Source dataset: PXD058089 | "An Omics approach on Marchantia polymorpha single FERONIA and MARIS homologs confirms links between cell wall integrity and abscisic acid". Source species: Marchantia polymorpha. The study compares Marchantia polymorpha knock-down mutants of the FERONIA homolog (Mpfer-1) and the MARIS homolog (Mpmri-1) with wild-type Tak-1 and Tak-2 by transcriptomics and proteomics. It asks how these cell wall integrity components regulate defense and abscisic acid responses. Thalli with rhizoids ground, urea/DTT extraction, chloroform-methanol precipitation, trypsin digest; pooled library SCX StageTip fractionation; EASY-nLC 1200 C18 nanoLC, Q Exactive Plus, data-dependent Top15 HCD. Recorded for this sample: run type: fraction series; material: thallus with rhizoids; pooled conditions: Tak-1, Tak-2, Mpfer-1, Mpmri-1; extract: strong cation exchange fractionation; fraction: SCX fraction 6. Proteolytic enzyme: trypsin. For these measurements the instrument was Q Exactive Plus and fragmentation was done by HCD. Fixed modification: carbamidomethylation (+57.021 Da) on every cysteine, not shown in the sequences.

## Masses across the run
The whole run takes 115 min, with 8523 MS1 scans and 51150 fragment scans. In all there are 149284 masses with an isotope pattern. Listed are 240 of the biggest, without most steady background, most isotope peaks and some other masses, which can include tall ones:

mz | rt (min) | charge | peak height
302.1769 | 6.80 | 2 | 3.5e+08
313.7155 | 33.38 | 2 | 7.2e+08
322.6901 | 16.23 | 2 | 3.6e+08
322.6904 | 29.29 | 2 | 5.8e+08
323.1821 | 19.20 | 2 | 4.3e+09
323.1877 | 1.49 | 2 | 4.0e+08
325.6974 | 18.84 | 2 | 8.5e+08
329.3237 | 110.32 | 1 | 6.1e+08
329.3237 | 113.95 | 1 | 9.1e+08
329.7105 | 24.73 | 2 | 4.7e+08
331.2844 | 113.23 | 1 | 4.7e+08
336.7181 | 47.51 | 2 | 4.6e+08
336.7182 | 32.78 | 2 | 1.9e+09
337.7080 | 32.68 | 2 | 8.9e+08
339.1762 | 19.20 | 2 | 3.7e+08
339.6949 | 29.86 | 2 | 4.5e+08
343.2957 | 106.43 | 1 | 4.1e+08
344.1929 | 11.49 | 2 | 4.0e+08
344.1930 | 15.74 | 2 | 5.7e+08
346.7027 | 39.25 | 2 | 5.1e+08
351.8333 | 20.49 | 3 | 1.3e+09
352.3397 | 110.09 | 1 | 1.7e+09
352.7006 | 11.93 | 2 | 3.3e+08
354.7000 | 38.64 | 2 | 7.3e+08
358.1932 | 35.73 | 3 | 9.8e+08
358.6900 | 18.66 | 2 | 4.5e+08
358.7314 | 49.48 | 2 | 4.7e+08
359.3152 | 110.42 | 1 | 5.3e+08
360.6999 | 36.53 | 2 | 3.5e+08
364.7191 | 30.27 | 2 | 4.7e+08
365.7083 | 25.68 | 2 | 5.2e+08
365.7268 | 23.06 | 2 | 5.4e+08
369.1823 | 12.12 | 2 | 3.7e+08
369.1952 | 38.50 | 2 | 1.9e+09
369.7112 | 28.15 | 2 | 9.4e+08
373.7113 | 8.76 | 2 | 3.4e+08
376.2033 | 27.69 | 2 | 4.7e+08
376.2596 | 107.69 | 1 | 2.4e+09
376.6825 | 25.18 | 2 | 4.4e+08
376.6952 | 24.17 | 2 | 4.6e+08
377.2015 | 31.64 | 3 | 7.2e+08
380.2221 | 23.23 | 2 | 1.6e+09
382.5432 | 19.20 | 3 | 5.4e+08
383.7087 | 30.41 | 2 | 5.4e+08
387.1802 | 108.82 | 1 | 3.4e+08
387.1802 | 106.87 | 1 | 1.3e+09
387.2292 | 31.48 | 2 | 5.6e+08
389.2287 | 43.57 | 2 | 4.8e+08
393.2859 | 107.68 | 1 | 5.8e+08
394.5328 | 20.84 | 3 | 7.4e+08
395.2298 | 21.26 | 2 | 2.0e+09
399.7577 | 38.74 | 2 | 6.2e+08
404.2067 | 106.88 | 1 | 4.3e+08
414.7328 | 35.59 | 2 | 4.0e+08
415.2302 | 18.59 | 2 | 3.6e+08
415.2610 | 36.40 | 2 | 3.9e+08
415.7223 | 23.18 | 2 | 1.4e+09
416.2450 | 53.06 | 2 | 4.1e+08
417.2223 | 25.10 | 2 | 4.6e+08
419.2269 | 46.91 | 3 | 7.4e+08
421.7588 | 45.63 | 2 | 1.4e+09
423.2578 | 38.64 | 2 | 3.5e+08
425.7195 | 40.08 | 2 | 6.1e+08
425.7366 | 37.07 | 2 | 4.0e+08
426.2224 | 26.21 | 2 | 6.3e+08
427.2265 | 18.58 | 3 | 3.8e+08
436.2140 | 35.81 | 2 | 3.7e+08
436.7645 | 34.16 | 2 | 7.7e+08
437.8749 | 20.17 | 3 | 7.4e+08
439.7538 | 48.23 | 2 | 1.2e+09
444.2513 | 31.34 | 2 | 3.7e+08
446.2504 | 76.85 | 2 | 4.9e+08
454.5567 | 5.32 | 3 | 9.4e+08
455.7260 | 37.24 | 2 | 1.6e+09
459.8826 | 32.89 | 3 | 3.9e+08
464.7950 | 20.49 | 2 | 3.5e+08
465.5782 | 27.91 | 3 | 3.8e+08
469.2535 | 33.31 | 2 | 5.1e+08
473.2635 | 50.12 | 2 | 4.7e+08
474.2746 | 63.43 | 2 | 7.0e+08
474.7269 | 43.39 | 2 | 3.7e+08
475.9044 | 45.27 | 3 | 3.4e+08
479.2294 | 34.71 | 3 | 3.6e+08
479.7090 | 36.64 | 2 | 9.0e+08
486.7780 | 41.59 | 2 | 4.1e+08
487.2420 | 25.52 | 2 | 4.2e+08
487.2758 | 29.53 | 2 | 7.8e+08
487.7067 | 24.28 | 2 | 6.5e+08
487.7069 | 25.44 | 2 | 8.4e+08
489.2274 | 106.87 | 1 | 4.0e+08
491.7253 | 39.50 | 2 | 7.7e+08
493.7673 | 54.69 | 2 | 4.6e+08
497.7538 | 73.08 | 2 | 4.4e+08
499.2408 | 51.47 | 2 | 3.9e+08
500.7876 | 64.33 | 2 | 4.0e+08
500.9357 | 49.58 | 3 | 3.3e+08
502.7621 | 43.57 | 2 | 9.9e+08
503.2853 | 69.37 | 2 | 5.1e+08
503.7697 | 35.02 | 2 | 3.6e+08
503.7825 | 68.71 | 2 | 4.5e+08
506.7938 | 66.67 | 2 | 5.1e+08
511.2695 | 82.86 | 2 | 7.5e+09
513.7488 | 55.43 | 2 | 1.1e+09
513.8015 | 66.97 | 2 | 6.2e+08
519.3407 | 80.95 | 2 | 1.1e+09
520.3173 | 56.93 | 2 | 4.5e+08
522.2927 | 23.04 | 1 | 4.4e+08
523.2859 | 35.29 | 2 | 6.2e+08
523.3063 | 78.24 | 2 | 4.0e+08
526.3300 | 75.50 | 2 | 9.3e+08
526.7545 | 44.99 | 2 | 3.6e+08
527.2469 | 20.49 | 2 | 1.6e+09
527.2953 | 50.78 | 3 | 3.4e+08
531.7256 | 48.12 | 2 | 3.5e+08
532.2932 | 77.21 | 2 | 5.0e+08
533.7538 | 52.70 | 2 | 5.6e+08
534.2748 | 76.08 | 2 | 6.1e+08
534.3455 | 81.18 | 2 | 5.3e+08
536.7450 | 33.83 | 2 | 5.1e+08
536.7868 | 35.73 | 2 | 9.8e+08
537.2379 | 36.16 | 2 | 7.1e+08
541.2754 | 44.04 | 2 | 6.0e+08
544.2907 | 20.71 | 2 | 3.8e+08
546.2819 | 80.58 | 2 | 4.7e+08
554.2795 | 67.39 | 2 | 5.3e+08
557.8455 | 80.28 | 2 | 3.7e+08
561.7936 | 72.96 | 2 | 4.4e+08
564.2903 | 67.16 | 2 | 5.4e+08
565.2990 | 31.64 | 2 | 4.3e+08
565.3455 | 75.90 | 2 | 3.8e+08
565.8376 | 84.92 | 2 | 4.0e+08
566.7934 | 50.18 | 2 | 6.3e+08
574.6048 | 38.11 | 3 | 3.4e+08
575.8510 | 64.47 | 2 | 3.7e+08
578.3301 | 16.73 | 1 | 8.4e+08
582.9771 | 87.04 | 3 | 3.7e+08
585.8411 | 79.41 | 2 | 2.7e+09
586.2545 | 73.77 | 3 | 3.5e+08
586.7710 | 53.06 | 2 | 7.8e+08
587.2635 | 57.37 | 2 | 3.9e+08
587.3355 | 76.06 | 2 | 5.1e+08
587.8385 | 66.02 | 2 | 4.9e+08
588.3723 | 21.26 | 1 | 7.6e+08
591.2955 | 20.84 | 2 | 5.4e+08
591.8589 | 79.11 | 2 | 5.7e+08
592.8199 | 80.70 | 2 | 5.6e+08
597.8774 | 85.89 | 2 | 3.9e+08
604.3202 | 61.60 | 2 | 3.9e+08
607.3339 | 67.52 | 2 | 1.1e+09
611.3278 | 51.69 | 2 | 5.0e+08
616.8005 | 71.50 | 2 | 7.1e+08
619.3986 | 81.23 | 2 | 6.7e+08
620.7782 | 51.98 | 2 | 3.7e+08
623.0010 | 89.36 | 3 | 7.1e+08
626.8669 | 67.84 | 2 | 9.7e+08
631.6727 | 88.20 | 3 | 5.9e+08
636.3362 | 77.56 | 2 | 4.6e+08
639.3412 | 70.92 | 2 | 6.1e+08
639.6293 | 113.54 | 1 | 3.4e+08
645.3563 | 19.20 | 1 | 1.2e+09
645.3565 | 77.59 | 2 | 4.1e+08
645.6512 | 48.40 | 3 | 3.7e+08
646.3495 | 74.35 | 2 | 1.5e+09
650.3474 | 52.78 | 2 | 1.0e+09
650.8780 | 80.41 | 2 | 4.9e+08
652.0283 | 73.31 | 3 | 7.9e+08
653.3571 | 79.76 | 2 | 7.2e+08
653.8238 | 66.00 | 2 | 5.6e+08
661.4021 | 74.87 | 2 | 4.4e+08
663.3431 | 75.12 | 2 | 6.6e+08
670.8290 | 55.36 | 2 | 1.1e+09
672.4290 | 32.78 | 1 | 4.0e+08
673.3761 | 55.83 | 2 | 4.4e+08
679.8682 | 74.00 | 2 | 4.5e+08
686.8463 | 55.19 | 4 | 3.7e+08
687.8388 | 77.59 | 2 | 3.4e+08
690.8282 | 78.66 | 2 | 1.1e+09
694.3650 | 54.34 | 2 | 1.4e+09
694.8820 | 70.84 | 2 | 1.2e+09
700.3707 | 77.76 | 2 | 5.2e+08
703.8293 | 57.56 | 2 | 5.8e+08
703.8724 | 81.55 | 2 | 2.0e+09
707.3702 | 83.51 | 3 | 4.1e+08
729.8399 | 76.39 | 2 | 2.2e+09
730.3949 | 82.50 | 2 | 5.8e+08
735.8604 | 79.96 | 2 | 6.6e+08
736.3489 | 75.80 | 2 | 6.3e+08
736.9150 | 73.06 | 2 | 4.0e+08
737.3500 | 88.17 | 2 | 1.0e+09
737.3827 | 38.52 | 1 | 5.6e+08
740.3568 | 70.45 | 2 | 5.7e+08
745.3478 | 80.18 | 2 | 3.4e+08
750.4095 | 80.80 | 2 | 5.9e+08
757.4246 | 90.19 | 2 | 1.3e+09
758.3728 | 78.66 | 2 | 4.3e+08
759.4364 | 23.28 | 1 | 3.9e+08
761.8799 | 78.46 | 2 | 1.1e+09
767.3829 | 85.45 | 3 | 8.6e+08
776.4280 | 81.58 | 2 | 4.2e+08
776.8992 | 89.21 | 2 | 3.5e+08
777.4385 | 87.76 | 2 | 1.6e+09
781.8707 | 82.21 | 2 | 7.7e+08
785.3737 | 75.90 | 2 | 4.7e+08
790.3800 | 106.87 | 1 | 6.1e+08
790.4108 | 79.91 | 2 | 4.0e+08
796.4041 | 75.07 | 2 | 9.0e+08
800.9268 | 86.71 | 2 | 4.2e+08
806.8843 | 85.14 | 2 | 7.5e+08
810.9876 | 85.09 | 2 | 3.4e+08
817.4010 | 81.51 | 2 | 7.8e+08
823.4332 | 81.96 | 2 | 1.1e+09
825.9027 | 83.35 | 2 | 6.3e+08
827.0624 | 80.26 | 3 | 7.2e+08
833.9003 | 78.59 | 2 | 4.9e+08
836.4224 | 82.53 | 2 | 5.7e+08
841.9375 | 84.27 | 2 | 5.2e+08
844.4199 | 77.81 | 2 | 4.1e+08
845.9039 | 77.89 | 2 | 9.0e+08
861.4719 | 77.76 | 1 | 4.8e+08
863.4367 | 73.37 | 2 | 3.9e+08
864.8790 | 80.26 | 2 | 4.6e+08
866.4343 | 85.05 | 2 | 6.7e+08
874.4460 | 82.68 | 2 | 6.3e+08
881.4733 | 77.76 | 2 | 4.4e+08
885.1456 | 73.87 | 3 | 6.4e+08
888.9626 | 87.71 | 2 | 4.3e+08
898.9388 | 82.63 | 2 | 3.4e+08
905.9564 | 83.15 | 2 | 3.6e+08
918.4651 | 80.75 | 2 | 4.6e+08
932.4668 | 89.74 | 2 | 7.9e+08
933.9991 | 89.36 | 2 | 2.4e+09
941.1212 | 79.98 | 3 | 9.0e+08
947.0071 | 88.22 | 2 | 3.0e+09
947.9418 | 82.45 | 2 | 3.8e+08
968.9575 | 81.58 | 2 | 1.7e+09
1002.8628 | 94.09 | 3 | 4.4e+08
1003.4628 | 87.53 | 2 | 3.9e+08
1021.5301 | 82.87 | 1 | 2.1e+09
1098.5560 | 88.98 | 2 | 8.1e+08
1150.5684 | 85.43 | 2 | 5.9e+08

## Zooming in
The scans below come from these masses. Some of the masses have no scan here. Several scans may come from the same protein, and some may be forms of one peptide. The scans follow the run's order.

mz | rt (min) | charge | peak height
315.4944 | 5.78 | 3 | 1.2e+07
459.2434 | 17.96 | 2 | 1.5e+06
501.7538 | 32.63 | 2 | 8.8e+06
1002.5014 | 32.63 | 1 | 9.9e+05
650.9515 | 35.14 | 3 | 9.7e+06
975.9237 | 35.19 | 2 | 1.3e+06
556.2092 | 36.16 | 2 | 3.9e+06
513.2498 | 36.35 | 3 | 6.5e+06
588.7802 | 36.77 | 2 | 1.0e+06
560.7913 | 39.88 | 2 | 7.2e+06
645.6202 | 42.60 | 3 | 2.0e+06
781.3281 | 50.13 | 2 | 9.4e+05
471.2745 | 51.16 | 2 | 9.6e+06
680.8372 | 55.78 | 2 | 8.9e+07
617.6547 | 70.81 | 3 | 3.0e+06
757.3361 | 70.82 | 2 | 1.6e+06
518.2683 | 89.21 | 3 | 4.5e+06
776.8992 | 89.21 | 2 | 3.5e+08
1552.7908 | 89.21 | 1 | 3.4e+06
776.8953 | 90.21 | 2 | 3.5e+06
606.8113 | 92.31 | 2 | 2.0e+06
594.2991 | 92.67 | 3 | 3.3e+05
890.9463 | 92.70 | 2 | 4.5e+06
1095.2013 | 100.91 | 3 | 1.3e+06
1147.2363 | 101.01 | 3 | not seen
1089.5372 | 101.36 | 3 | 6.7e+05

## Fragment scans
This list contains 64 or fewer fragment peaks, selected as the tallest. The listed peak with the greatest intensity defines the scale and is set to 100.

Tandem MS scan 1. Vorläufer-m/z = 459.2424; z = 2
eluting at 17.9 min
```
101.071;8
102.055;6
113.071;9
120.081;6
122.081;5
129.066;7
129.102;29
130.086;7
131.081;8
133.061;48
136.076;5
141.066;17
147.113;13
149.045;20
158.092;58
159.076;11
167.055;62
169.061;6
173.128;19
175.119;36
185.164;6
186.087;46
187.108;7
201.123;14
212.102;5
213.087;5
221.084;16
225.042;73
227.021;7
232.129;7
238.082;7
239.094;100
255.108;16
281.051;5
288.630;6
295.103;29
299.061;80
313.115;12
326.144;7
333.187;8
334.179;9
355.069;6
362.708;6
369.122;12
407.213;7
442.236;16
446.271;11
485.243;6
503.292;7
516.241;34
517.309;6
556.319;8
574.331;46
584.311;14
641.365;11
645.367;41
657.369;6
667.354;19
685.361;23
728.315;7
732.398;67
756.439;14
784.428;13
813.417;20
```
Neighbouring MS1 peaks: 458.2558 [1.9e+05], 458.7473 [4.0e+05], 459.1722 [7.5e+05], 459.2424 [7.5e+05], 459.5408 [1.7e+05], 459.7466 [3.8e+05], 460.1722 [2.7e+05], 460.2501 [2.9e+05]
Peak annotations:
ion	m/z
a2	158.092
b2-NH3	169.061
y1	175.119
b2	186.087
b3-H2O	255.108
b4-H2O	326.144
y3	333.187
y4	446.271
y5	517.309
y6-H2O	556.319
y6	574.331
y7	645.367
y8	732.398
Leading candidate: NASAGALASR [99%]
Source protein: Glutamine synthetase (Mp_1g24330, A0AAF6ATS9)

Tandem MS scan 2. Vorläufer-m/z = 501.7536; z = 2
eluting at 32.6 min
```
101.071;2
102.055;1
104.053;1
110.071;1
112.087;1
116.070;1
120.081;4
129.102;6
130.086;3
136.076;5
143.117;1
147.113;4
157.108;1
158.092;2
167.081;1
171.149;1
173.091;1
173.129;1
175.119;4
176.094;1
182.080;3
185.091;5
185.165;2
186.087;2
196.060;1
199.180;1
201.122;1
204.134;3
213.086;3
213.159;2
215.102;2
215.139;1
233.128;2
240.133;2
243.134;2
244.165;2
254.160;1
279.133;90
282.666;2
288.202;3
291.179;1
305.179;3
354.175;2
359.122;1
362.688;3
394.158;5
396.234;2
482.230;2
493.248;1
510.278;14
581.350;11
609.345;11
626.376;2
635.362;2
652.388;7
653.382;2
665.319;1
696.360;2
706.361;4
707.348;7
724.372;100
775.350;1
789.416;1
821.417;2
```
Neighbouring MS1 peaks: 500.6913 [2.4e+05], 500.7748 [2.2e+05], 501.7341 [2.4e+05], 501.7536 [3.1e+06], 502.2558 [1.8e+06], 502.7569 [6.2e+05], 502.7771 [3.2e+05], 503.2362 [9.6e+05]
Peak annotations:
ion	m/z
immonium R-NH3	112.087
immonium Y	136.076
int(AN-CO)	158.092
y1	182.080
int(DP-CO)	185.091
int(AN)	186.087
int(DP)	213.086
int(VD)	215.102
int(PAA)	240.133
b2	254.160
y2	279.133
b6++	305.179
b7-NH3++	354.175
b7++	362.688
y3	394.158
b4	396.234
b5	510.278
a6	581.350
b6	609.345
b7-H2O	706.361
b7-NH3	707.348
b7	724.372
b8	821.417
Leading candidate: RPAANVDPY [99%]
Source protein: Glutamine synthetase (Mp_1g24330, A0AAF6ATS9)

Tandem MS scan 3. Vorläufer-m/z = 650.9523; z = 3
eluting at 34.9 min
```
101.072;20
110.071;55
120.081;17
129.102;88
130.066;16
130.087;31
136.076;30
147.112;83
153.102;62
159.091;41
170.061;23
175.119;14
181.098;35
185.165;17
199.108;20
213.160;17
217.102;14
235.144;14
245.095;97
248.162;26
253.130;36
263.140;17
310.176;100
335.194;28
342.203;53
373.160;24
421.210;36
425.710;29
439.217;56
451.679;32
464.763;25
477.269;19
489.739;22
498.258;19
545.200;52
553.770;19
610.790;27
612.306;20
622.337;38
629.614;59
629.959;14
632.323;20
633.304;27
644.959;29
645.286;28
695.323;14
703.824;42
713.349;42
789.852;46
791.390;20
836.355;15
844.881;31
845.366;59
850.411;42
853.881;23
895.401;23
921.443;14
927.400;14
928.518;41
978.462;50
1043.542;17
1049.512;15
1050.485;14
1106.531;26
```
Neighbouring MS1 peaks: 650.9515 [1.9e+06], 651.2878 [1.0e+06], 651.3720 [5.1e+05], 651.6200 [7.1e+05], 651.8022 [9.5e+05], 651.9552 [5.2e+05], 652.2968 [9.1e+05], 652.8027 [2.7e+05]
Peak annotations:
ion	m/z
immonium Q	101.072
immonium H	110.071
y1-H2O	129.102
y1-NH3	130.087
immonium Y	136.076
y1	147.112
immonium W	159.091
b2-CH4SO	181.098
a2	217.102
b2	245.095
y2	248.162
y3	335.194
b3	373.160
y7++	425.710
y9++	489.739
y4	498.258
b5	545.200
y11++	553.770
y12++	610.790
y5	612.306
prec-H2O+++	644.959
prec-NH3+++	645.286
y6-H2O	695.323
y13++	703.824
y6	713.349
y15++	789.852
y16-H2O++	844.881
y16-NH3++	845.366
y7	850.411
y16++	853.881
y17-CH4SO++	895.401
y8	921.443
y17++	927.400
y9	978.462
y10	1049.512
y11	1106.531
Leading candidate: PM[Oxidation]QGDWNGAGAHTNYSTK [98%]
Source protein: Glutamine synthetase (Mp_1g24330, A0AAF6ATS9)

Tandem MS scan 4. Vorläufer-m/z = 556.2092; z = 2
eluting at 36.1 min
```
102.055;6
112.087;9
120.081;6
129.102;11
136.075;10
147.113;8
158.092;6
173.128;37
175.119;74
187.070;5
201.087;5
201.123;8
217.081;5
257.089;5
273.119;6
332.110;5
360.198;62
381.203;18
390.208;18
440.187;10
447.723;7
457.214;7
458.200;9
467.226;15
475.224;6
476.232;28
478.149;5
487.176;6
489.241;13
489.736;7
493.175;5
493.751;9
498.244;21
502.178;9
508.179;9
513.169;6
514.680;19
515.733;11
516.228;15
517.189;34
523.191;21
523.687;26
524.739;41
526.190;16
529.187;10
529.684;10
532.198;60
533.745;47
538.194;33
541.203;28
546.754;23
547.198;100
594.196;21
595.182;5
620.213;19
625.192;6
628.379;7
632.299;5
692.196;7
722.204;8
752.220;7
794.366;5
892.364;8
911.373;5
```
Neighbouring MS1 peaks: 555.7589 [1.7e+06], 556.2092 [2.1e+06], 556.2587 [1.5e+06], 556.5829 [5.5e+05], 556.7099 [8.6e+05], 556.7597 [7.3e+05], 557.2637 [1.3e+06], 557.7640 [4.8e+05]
Peak annotations: none
Leading candidate: not identified

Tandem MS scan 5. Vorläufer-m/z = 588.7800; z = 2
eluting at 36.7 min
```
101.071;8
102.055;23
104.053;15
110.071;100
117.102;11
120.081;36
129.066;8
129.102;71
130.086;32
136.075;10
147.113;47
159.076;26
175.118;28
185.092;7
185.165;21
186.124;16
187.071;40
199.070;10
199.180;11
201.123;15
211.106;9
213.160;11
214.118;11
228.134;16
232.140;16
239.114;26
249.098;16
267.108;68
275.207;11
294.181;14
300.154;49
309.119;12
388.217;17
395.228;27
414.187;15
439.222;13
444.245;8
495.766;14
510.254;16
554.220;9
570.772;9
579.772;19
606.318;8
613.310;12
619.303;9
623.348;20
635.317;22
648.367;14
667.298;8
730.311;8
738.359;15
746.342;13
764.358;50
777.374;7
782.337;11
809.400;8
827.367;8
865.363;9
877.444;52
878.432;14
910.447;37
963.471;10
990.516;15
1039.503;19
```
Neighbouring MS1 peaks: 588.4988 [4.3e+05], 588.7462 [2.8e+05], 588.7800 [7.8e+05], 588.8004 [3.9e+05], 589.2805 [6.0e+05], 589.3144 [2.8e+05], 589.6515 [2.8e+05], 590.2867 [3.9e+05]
Peak annotations:
ion	m/z
immonium E	102.055
immonium H	110.071
immonium F	120.081
y1-H2O	129.102
y1-NH3	130.086
y1	147.113
int(AN[Deamidated]-CO)	159.076
int(AN[Deamidated])	187.071
a2	239.114
b2-H2O	249.098
b2	267.108
y2	294.181
int(AN[Deamidated]I)	300.154
y3	395.228
y4	510.254
b5	554.220
prec-H2O++	579.772
y5-NH3	606.318
y5	623.348
b6	667.298
y6	738.359
b7	782.337
y7	809.400
b8-H2O	865.363
y8	910.447
y9	1039.503
Leading candidate: HETAN[Deamidated]IDTFK [99%]
Source protein: Glutamine synthetase (Mp_1g24330, A0AAF6ATS9)

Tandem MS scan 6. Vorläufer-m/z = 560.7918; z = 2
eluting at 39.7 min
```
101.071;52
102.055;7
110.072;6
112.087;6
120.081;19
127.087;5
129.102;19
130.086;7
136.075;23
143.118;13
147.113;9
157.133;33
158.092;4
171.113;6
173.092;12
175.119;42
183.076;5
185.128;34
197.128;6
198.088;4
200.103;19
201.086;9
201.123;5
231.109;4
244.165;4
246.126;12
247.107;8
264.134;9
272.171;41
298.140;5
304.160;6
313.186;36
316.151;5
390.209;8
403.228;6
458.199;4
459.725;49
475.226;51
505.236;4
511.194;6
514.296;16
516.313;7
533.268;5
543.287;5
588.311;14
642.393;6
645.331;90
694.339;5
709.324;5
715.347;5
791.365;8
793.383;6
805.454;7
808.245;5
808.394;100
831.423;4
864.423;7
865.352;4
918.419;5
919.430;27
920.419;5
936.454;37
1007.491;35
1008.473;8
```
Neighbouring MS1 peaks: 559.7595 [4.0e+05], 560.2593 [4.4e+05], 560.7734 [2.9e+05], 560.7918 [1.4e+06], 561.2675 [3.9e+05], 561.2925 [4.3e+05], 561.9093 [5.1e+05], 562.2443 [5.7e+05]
Peak annotations:
ion	m/z
immonium Q	101.071
immonium E	102.055
immonium R-NH3	112.087
immonium Y	136.075
int(GL-CO)	143.118
a2	157.133
y1-NH3	158.092
int(GL)	171.113
y1	175.119
b2	185.128
int(AQ)	200.103
y2	304.160
b3	313.186
y4-NH3	458.199
y8-H2O++	459.725
y4	475.226
b5	533.268
y5	588.311
y6	645.331
y7-NH3	791.365
y7	808.394
y8-NH3	919.430
y8	936.454
y9	1007.491
Leading candidate: IAQYGLGNER [99%]
Source protein: Glutamine synthetase (Mp_1g24330, A0AAF6ATS9)

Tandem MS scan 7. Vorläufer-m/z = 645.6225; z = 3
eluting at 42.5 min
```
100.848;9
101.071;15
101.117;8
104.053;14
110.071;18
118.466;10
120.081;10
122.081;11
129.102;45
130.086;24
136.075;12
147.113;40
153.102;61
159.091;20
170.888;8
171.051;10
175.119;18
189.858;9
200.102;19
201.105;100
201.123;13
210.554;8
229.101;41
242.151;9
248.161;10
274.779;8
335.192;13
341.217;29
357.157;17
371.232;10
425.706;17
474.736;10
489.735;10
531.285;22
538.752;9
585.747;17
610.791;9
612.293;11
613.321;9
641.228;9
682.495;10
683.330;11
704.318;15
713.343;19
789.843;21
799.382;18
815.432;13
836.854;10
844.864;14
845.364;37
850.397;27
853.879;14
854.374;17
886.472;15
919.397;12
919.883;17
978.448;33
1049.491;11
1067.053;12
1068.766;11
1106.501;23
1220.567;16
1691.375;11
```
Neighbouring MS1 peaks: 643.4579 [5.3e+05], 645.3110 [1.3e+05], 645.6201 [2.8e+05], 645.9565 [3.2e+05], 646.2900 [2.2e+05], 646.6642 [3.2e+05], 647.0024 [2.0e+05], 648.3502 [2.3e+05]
Relative to scan 3, this peptide measures about 15.99 Da lighter. Shared peaks include scan 3's y7, y7++, y9, y9++, y10, y12++, y15++ and y16++. Moved by the same mass, divided by the ion's charge: that scan's b2 to 229.101, y17++ to 919.397.
Peak annotations:
ion	m/z
immonium Q	101.071
immonium M	104.053
immonium H	110.071
y1-H2O	129.102
y1-NH3	130.086
immonium Y	136.075
y1	147.113
immonium W	159.091
int(AGA)	200.102
a2	201.105
b2	229.101
y2	248.161
y3	335.192
b3	357.157
y7++	425.706
y9++	489.735
y12++	610.791
y5	612.293
y6	713.343
y15++	789.843
y16-H2O++	844.864
y16-NH3++	845.364
y7	850.397
y16++	853.879
y16++ isotope	854.374
y17++	919.397
y9	978.448
y10	1049.491
y11	1106.501
y12	1220.567
Leading candidate: PMQGDWNGAGAHTNYSTK [99%]
Source protein: Glutamine synthetase (Mp_1g24330, A0AAF6ATS9)

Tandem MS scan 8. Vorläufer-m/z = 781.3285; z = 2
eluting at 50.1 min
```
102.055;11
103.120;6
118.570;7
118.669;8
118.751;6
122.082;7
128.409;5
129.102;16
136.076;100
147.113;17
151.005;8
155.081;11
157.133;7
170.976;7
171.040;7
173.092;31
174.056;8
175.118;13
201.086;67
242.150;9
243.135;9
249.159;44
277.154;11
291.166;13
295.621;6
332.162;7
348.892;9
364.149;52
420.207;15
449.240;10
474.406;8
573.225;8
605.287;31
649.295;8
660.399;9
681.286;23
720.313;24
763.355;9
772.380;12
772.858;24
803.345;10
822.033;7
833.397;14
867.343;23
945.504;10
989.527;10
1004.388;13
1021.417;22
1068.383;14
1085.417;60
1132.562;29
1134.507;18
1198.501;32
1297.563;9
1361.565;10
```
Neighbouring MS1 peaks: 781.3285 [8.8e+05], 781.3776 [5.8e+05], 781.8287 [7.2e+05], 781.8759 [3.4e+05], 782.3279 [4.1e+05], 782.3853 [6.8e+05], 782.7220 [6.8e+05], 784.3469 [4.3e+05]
Peak annotations:
ion	m/z
immonium E	102.055
y1-H2O	129.102
immonium Y	136.076
y1	147.113
a2	173.092
b2	201.086
int(YI-CO)	249.159
int(YI)	277.154
y3	291.166
int(IW[Dioxidation])	332.162
b3	364.149
y4	420.207
y6	605.287
y11++	681.286
y7	720.313
y8-CH4SO	803.345
y8	867.343
y9-CH4SO	1021.417
y9-NH3	1068.383
y9	1085.417
y10-CH4SO	1134.507
y10	1198.501
y11-CH4SO	1297.563
y11	1361.565
Leading candidate: AEYIW[Dioxidation]M[Oxidation]DGQEGSK [90%]
Source protein: Glutamine synthetase (Mp_1g24330, A0AAF6ATS9)

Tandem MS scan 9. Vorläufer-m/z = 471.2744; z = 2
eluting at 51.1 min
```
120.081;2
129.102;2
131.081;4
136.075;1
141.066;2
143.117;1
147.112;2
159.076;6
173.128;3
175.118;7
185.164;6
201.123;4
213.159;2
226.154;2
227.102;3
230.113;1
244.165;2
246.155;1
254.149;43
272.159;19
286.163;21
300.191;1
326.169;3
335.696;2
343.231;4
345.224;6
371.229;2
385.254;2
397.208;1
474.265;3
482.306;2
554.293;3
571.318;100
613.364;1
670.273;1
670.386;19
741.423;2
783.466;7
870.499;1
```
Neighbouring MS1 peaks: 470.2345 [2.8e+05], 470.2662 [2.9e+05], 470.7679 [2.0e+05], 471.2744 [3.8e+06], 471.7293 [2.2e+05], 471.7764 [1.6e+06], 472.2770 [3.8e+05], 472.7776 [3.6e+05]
Peak annotations:
ion	m/z
a2	131.081
b2-H2O	141.066
b2	159.076
int(SI-CO)	173.128
y1	175.118
int(IV-CO)	185.164
int(SI)	201.123
int(IV)	213.159
int(PE)	227.102
a3	244.165
y2	246.155
b3-H2O	254.149
b3	272.159
y5++	286.163
int(SIV)	300.191
int(VPE)	326.169
y6++	335.696
a4	343.231
y3	345.224
b4	371.229
int(PEVA)	397.208
y4	474.265
y5-NH3	554.293
y5	571.318
y6	670.386
y7	783.466
y8	870.499
Leading candidate: ASIVPEVAR [90%]

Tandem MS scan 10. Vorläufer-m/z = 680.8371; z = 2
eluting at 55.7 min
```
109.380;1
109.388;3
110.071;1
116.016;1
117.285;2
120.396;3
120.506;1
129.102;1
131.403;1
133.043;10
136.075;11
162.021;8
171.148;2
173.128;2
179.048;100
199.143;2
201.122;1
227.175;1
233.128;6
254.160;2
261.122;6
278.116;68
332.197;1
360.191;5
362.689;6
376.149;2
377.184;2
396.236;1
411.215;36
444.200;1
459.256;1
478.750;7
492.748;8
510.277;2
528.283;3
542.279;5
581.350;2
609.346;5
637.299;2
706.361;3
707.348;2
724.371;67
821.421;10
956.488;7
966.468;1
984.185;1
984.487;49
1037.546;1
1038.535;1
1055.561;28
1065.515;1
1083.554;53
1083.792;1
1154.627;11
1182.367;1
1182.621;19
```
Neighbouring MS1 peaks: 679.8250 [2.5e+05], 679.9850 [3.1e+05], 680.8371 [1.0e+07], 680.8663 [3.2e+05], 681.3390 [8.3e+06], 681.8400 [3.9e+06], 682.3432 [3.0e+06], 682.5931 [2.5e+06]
Compared with scan 2, the neutral mass is about 358.17 Da heavier. The peaks in common include that scan's b2, b4, b5, b6, b7, b7++ and b8. Shifted by that mass: that scan's y2 to 637.299 (y5 here).
Peak annotations:
ion	m/z
immonium C(cam)	133.043
immonium Y	136.075
int(VV-CO)	171.148
y1	179.048
int(VV)	199.143
int(PY-CO)	233.128
b2	254.160
int(PY)	261.122
y2	278.116
int(PYV)	360.191
b7++	362.689
int(DPY)	376.149
y3	377.184
b4	396.236
b8++	411.215
int(PYVV)	459.256
b9++	492.748
b5	510.277
b10++	542.279
a6	581.350
b6	609.346
y5	637.299
b7-H2O	706.361
b7-NH3	707.348
b7	724.371
b8	821.421
a9	956.488
b9-H2O	966.468
b9	984.487
a10	1055.561
b10	1083.554
a11	1154.627
b11	1182.621
Leading candidate: RPAANVDPYVVC [99%]
Source protein: Glutamine synthetase (Mp_1g24330, A0AAF6ATS9)

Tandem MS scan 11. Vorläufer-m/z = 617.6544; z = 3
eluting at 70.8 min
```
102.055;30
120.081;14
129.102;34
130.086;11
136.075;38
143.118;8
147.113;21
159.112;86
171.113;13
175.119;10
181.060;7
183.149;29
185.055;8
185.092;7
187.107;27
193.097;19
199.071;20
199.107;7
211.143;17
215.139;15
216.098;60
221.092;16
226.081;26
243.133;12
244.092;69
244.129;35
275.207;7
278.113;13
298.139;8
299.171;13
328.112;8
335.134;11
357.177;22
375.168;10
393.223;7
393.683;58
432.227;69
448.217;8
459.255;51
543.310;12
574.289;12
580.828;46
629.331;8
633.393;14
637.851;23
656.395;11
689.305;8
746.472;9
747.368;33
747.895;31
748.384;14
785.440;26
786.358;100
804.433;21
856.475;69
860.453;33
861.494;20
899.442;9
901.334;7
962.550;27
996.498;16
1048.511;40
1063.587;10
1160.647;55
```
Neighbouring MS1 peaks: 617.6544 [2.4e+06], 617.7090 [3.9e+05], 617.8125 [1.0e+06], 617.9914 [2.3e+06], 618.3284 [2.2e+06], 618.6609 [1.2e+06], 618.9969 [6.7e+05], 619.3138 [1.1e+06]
Peak annotations:
ion	m/z
immonium E	102.055
y1-H2O	129.102
y1-NH3	130.086
immonium Y	136.075
y1	147.113
a2	216.098
b2-H2O	226.081
b2	244.092
y2	275.207
int(GYN)	335.134
b3	357.177
int(YNP)	375.168
int(LGYN)	448.217
y11++	580.828
y12-NH3++	629.331
y6	633.393
y12++	637.851
y7	746.472
y14++	747.895
y15++	804.433
y16-NH3++	860.453
y8	861.494
y9	962.550
y10	1063.587
y11	1160.647
Leading candidate: NELGYNPTTDLTSGLKK [99%]
Source protein: UDP-glucuronate 4-epimerase (AXG93_2964s1240, A0A176VJW3)
Probable second peptide in the scan: KATELLEAPLPDDPASGK (3+, m/z 617.99): y5 459.255, b5 543.310, b6 656.395, y7 689.305, b7 785.440, y8 786.358, b8 856.475, y9 899.442, y10 996.498

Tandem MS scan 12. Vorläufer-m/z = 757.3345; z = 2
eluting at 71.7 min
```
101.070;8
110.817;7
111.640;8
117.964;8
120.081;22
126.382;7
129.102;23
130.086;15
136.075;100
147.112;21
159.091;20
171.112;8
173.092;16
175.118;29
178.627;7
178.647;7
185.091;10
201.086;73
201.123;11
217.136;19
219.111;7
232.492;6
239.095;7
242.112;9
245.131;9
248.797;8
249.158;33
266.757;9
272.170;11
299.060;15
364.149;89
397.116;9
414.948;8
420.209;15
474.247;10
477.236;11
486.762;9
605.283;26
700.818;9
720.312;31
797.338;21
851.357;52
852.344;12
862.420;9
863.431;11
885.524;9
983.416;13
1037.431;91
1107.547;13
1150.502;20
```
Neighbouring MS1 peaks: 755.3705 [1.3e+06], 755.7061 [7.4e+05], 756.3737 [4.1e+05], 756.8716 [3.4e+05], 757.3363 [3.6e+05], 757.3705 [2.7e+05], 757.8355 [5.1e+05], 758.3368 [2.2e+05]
Against scan 8, this peptide measures about 47.99 Da lighter. Shared peaks include scan 8's b2, b3, y1, y4, y6 and y7. Moved by the same mass: scan 8's y9 to 1037.431, y10 to 1150.502.
Peak annotations:
ion	m/z
immonium Q	101.070
y1-H2O	129.102
y1-NH3	130.086
immonium Y	136.075
y1	147.112
immonium W	159.091
a2	173.092
b2	201.086
b3	364.149
y4	420.209
b4	477.236
y6	605.283
y7	720.312
y8	851.357
y9	1037.431
y10	1150.502
Leading candidate: AEYIWMDGQEGSK [99%]
Source protein: Glutamine synthetase (Mp_1g24330, A0AAF6ATS9)

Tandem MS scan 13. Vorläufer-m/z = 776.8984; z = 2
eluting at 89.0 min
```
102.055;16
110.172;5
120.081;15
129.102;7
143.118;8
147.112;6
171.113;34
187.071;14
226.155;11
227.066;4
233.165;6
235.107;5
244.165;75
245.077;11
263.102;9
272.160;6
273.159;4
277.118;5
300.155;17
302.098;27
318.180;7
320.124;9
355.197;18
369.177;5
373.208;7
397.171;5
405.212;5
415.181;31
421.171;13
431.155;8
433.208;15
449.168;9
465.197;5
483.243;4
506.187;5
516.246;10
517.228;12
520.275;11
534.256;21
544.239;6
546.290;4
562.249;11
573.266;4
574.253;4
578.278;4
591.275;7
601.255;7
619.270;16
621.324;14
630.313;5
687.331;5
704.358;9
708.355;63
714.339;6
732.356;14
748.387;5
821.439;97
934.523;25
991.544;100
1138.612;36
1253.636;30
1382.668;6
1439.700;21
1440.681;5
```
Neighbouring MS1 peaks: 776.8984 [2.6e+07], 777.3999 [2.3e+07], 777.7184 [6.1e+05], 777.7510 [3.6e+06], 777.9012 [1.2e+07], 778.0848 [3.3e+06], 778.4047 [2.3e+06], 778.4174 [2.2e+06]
Peak annotations:
ion	m/z
immonium E	102.055
immonium F	120.081
y1-H2O	129.102
a2	143.118
y1	147.112
b2	171.113
int(GE)	187.071
y2-H2O	226.155
int(ED-H2O)	227.066
int(DF-CO)	235.107
y2	244.165
int(ED)	245.077
int(DF)	263.102
a3	272.160
int(FE)	277.118
b3	300.155
int(GED)	302.098
int(FGI)	318.180
int(DFG)	320.124
y3-H2O	355.197
y3	373.208
b4-H2O	397.171
b4	415.181
int(DFGI)	433.208
int(GEDF)	449.168
int(STFE)	465.197
y4	520.275
a5	534.256
b5-H2O	544.239
b5	562.249
a6	591.275
b6-H2O	601.255
b6	619.270
y5	621.324
a7	704.358
y6	708.355
b7-H2O	714.339
b7	732.356
y7	821.439
y8	934.523
y9	991.544
y10	1138.612
y11	1253.636
y13	1439.700
Leading candidate: LGEDFGIISTFEPK [99%]
Source protein: Glutamine synthetase (Mp_1g24330, A0AAF6ATS9)

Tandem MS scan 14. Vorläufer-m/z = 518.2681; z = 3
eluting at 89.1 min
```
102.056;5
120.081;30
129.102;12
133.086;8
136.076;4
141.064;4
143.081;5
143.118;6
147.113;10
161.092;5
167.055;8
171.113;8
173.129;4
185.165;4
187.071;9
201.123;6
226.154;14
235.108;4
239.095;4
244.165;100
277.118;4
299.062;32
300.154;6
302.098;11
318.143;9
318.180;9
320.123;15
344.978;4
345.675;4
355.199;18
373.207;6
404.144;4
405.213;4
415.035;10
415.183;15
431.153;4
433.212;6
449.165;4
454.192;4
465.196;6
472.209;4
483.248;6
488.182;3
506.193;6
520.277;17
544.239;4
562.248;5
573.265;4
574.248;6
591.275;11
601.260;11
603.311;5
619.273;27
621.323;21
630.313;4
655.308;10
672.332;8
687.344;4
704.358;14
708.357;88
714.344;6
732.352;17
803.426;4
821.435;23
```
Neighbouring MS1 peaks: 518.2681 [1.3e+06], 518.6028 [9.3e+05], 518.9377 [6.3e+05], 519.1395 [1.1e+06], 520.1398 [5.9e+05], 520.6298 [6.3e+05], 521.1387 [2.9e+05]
Same neutral mass as scan 13, in a different charge state and at about the same time. Shared peaks include that scan's b7, y1, y2, y3, y4, y5, y6 and y7.
Peak annotations:
ion	m/z
immonium E	102.056
immonium F	120.081
y1-H2O	129.102
a2	143.118
y1	147.113
b2	171.113
int(IS-CO)	173.129
int(GE)	187.071
int(IS)	201.123
y2-H2O	226.154
y2	244.165
int(FE)	277.118
b3	300.154
int(GED)	302.098
int(FGI)	318.180
int(DFG)	320.123
y6-H2O++	345.675
y3-H2O	355.199
y3	373.207
b4	415.183
int(GEDF)	449.165
int(STFE)	465.196
y4	520.277
b5-H2O	544.239
b5	562.248
a6	591.275
b6-H2O	601.260
y5-H2O	603.311
b6	619.273
y5	621.323
a7	704.358
y6	708.357
b7-H2O	714.344
b7	732.352
y7-H2O	803.426
y7	821.435
Leading candidate: LGEDFGIISTFEPK [99%]
Source protein: Glutamine synthetase (Mp_1g24330, A0AAF6ATS9)

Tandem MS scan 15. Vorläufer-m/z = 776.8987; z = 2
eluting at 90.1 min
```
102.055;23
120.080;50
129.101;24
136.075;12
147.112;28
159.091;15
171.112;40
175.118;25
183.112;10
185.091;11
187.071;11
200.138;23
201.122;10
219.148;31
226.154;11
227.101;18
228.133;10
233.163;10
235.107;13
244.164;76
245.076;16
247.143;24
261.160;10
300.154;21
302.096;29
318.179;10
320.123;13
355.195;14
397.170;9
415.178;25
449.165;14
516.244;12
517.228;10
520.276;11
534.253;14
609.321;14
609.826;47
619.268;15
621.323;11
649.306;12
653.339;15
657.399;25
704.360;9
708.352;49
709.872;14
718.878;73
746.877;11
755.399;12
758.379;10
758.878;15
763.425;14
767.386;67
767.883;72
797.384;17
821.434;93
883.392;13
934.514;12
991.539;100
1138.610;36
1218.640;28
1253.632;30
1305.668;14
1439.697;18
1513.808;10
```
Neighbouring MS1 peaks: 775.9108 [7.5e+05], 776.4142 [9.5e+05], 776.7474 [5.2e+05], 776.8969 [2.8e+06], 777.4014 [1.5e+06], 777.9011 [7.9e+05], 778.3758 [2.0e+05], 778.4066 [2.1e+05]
Same neutral mass as scan 14, at another charge. Recurring here: scan 14's b4, b6, y1, y2, y4, y5, y6 and y7.
Peak annotations:
ion	m/z
immonium E	102.055
immonium F	120.080
y1-H2O	129.101
y1	147.112
b2	171.112
int(IS-H2O)	183.112
int(GE)	187.071
int(IS)	201.122
y2-H2O	226.154
int(EP)	227.101
y2	244.164
int(ED)	245.076
b3	300.154
int(GED)	302.096
int(FGI)	318.179
int(DFG)	320.123
y3-H2O	355.195
b4-H2O	397.170
b4	415.178
int(GEDF)	449.165
y4	520.276
b6	619.268
y5	621.323
y6	708.352
prec-H2O++	767.883
y7	821.434
y8	934.514
y9	991.539
y10	1138.610
y11	1253.632
y13	1439.697
Leading candidate: LGEDFGIISTFEPK [99%]
Source protein: Glutamine synthetase (Mp_1g24330, A0AAF6ATS9)

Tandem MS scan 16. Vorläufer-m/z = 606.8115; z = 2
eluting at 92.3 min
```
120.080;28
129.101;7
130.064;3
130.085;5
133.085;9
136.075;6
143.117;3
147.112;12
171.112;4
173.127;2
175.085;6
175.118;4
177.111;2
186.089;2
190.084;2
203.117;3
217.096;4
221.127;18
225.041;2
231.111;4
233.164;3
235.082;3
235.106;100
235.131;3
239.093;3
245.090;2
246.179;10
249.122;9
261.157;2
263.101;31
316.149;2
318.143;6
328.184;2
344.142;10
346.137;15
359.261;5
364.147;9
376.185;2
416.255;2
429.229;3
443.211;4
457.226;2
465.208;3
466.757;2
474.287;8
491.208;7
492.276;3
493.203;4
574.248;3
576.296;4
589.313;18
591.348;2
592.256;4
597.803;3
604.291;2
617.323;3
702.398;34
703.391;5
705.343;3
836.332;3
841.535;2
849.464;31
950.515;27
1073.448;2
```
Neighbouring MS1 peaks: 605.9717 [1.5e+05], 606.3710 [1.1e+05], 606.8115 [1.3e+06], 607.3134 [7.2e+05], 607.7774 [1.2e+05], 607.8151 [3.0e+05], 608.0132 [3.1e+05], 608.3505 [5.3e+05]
Peak annotations:
ion	m/z
immonium F	120.080
y1-H2O	129.101
y1-NH3	130.085
y1	147.112
int(FT-CO)	221.127
int(FT-H2O)	231.111
int(FI-CO)	233.164
a2	235.106
b2-H2O	245.090
y2	246.179
int(FT)	249.122
int(FI)	261.157
b2	263.101
int(DIV)	328.184
int(IDD)	344.142
b3-H2O	346.137
y3	359.261
b3	364.147
int(FID)	376.185
int(DDIV)	443.211
int(IDDI)	457.226
y8-H2O++	466.757
y4	474.287
int(FIDD)	491.208
b4-H2O	493.203
y5	589.313
prec-H2O++	597.803
y6	702.398
b7-H2O	836.332
y7	849.464
y8	950.515
Leading candidate: DFTFIDDIVK [99%]
Source protein: UDP-glucuronate 4-epimerase (AXG93_2964s1240, A0A176VJW3)

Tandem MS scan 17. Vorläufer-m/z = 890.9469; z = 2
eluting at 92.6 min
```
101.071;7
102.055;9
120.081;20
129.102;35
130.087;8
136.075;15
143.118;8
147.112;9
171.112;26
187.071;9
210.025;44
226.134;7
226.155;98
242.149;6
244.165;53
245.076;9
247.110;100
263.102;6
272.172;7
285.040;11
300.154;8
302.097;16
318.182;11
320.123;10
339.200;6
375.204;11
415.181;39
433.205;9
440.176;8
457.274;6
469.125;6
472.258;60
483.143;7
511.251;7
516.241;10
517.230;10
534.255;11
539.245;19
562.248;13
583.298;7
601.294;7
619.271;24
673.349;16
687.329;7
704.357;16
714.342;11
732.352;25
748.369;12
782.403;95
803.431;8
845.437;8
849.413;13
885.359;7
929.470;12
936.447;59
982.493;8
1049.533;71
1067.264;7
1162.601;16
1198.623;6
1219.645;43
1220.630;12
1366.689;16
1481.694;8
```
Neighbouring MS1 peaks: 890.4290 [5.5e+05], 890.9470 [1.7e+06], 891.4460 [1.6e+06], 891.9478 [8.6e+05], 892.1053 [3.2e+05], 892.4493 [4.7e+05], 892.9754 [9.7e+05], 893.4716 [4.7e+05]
Against scan 15, the neutral mass is about 228.10 Da heavier. Recurring here: that scan's b2, b3, b4 and b6. Moved by the same mass: scan 15's y1 to 375.204 (y3 here), y2 to 472.258 (y4 here), y4 to 748.369 (y6 here), y5 to 849.413 (y7 here), y6 to 936.447 (y8 here).
Peak annotations:
ion	m/z
immonium E	102.055
immonium F	120.081
a2	143.118
b2	171.112
int(GE)	187.071
int(PK)	226.155
int(ED)	245.076
y2	247.110
int(DF)	263.102
b3	300.154
int(GED)	302.097
int(FGI)	318.182
int(DFG)	320.123
y3	375.204
b4	415.181
int(DFGI)	433.205
y4	472.258
a5	534.255
b5	562.248
y5	601.294
b6	619.271
a7	704.357
b7-H2O	714.342
b7	732.352
y6	748.369
b8	845.437
y7	849.413
y8	936.447
y9	1049.533
y10	1162.601
y11	1219.645
y12	1366.689
Leading candidate: LGEDFGIISTFEPKPM [99%]
Source protein: Glutamine synthetase (Mp_1g24330, A0AAF6ATS9)

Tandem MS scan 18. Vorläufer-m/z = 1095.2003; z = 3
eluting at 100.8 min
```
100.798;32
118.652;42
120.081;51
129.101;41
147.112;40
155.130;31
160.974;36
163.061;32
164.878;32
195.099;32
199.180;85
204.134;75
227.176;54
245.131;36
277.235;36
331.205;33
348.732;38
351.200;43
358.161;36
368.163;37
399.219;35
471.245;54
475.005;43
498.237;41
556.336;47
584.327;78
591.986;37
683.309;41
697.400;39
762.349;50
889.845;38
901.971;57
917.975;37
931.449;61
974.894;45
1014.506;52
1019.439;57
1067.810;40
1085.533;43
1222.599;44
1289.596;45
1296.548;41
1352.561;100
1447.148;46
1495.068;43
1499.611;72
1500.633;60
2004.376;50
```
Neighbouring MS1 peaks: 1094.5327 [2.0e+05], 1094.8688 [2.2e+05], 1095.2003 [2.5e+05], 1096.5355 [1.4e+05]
Peak annotations:
ion	m/z
immonium F	120.081
y1-H2O	129.101
y1	147.112
a2	199.180
y2	204.134
b2	227.176
y3	351.200
int(IED)	358.161
int(DVLA)	399.219
b4	471.245
y4	498.237
a5	556.336
b5	584.327
b6	697.400
y6	762.349
y8	1019.439
y11	1352.561
Leading candidate: LIEDILSEDVLAQETLFGFEQEYTM[Oxidation]FGK isolated at M+2 [90%]
Source protein: Glutamine synthetase (Mp_1g24330, A0AAF6ATS9)

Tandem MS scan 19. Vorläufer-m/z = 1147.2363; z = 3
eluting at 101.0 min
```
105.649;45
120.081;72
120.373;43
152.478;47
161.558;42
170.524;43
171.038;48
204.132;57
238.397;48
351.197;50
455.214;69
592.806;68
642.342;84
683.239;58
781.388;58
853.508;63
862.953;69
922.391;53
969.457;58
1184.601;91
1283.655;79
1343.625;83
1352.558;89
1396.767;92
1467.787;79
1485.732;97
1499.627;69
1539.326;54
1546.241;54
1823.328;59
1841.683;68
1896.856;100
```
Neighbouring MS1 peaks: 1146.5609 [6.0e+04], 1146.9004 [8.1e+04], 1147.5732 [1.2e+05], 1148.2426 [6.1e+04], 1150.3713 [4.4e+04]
Peak annotations:
ion	m/z
immonium F	120.081
y2	204.132
y3	351.197
b10++	592.806
b11++	642.342
b7	853.508
b15++	862.953
b10	1184.601
b11	1283.655
y11	1352.558
b12	1396.767
b13	1467.787
y12	1499.627
Leading candidate: RLIEDILSEDVLAQETLFGFEQEYTM[Oxidation]FGK isolated at M+2 [90%]
Source protein: Glutamine synthetase (Mp_1g24330, A0AAF6ATS9)

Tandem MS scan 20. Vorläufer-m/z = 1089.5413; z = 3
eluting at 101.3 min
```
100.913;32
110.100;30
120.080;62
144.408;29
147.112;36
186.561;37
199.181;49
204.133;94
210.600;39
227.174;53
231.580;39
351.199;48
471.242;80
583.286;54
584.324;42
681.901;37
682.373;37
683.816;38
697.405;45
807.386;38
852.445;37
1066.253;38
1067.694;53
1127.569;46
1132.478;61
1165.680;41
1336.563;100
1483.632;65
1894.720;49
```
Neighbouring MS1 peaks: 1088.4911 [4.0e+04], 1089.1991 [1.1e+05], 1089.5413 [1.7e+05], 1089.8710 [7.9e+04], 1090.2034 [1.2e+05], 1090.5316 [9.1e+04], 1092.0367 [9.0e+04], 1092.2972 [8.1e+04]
Peak annotations:
ion	m/z
immonium F	120.080
y1	147.112
a2	199.181
y2	204.133
b2	227.174
y3	351.199
b4	471.242
y5	583.286
b5	584.324
b6	697.405
b10	1127.569
y9	1132.478
y11	1336.563
y12	1483.632
Leading candidate: LIEDILSEDVLAQETLFGFEQEYTMFGK isolated at M+1 [90%]
Source protein: Glutamine synthetase (Mp_1g24330, A0AAF6ATS9)

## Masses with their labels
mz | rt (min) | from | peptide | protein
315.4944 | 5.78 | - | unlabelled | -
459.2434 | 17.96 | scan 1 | NASAGALASR | Glutamine synthetase (A0AAF6ATS9)
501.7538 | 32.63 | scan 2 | RPAANVDPY | Glutamine synthetase (A0AAF6ATS9)
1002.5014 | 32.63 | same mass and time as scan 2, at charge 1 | RPAANVDPY | Glutamine synthetase (A0AAF6ATS9)
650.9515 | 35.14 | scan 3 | PM[Oxidation]QGDWNGAGAHTNYSTK | Glutamine synthetase (A0AAF6ATS9)
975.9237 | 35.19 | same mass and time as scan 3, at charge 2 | PM[Oxidation]QGDWNGAGAHTNYSTK | Glutamine synthetase (A0AAF6ATS9)
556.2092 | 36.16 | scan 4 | unlabelled | -
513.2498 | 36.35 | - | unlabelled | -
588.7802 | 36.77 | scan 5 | HETAN[Deamidated]IDTFK | Glutamine synthetase (A0AAF6ATS9)
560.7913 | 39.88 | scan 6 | IAQYGLGNER | Glutamine synthetase (A0AAF6ATS9)
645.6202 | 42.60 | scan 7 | PMQGDWNGAGAHTNYSTK | Glutamine synthetase (A0AAF6ATS9)
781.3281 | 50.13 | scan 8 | AEYIW[Dioxidation]M[Oxidation]DGQEGSK | Glutamine synthetase (A0AAF6ATS9)
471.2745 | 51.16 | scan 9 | ASIVPEVAR | -
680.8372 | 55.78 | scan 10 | RPAANVDPYVVC | Glutamine synthetase (A0AAF6ATS9)
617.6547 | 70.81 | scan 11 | NELGYNPTTDLTSGLKK | UDP-glucuronate 4-epimerase (A0A176VJW3)
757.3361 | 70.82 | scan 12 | AEYIWMDGQEGSK | Glutamine synthetase (A0AAF6ATS9)
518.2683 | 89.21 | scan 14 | LGEDFGIISTFEPK | Glutamine synthetase (A0AAF6ATS9)
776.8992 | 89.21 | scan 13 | LGEDFGIISTFEPK | Glutamine synthetase (A0AAF6ATS9)
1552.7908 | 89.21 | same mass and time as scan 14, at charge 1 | LGEDFGIISTFEPK | Glutamine synthetase (A0AAF6ATS9)
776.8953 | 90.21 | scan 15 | LGEDFGIISTFEPK | Glutamine synthetase (A0AAF6ATS9)
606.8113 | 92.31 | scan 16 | DFTFIDDIVK | UDP-glucuronate 4-epimerase (A0A176VJW3)
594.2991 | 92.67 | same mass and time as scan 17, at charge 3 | LGEDFGIISTFEPKPM | Glutamine synthetase (A0AAF6ATS9)
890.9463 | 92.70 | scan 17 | LGEDFGIISTFEPKPM | Glutamine synthetase (A0AAF6ATS9)
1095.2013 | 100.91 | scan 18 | LIEDILSEDVLAQETLFGFEQEYTM[Oxidation]FGK isolated at M+2 | Glutamine synthetase (A0AAF6ATS9)
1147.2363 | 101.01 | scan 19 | RLIEDILSEDVLAQETLFGFEQEYTM[Oxidation]FGK isolated at M+2 | Glutamine synthetase (A0AAF6ATS9)
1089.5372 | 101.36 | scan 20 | LIEDILSEDVLAQETLFGFEQEYTMFGK isolated at M+1 | Glutamine synthetase (A0AAF6ATS9)

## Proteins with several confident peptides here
- Scans 1, 2, 3, 5, 6, 7, 8, 10, 12, 13, 14, 15, 17, 18, 19 and 20: 11 peptides of Glutamine synthetase (Mp_1g24330, A0AAF6ATS9). These scans cover residues 48-57, 91-103, 186-214, 300-331, 357-366, 372-381 and 409-420 of its 430 residues.
- Scans 11 and 16: 2 peptides of UDP-glucuronate 4-epimerase (AXG93_2964s1240, A0A176VJW3). These scans cover residues 345-354 and 432-448 of its 518 residues.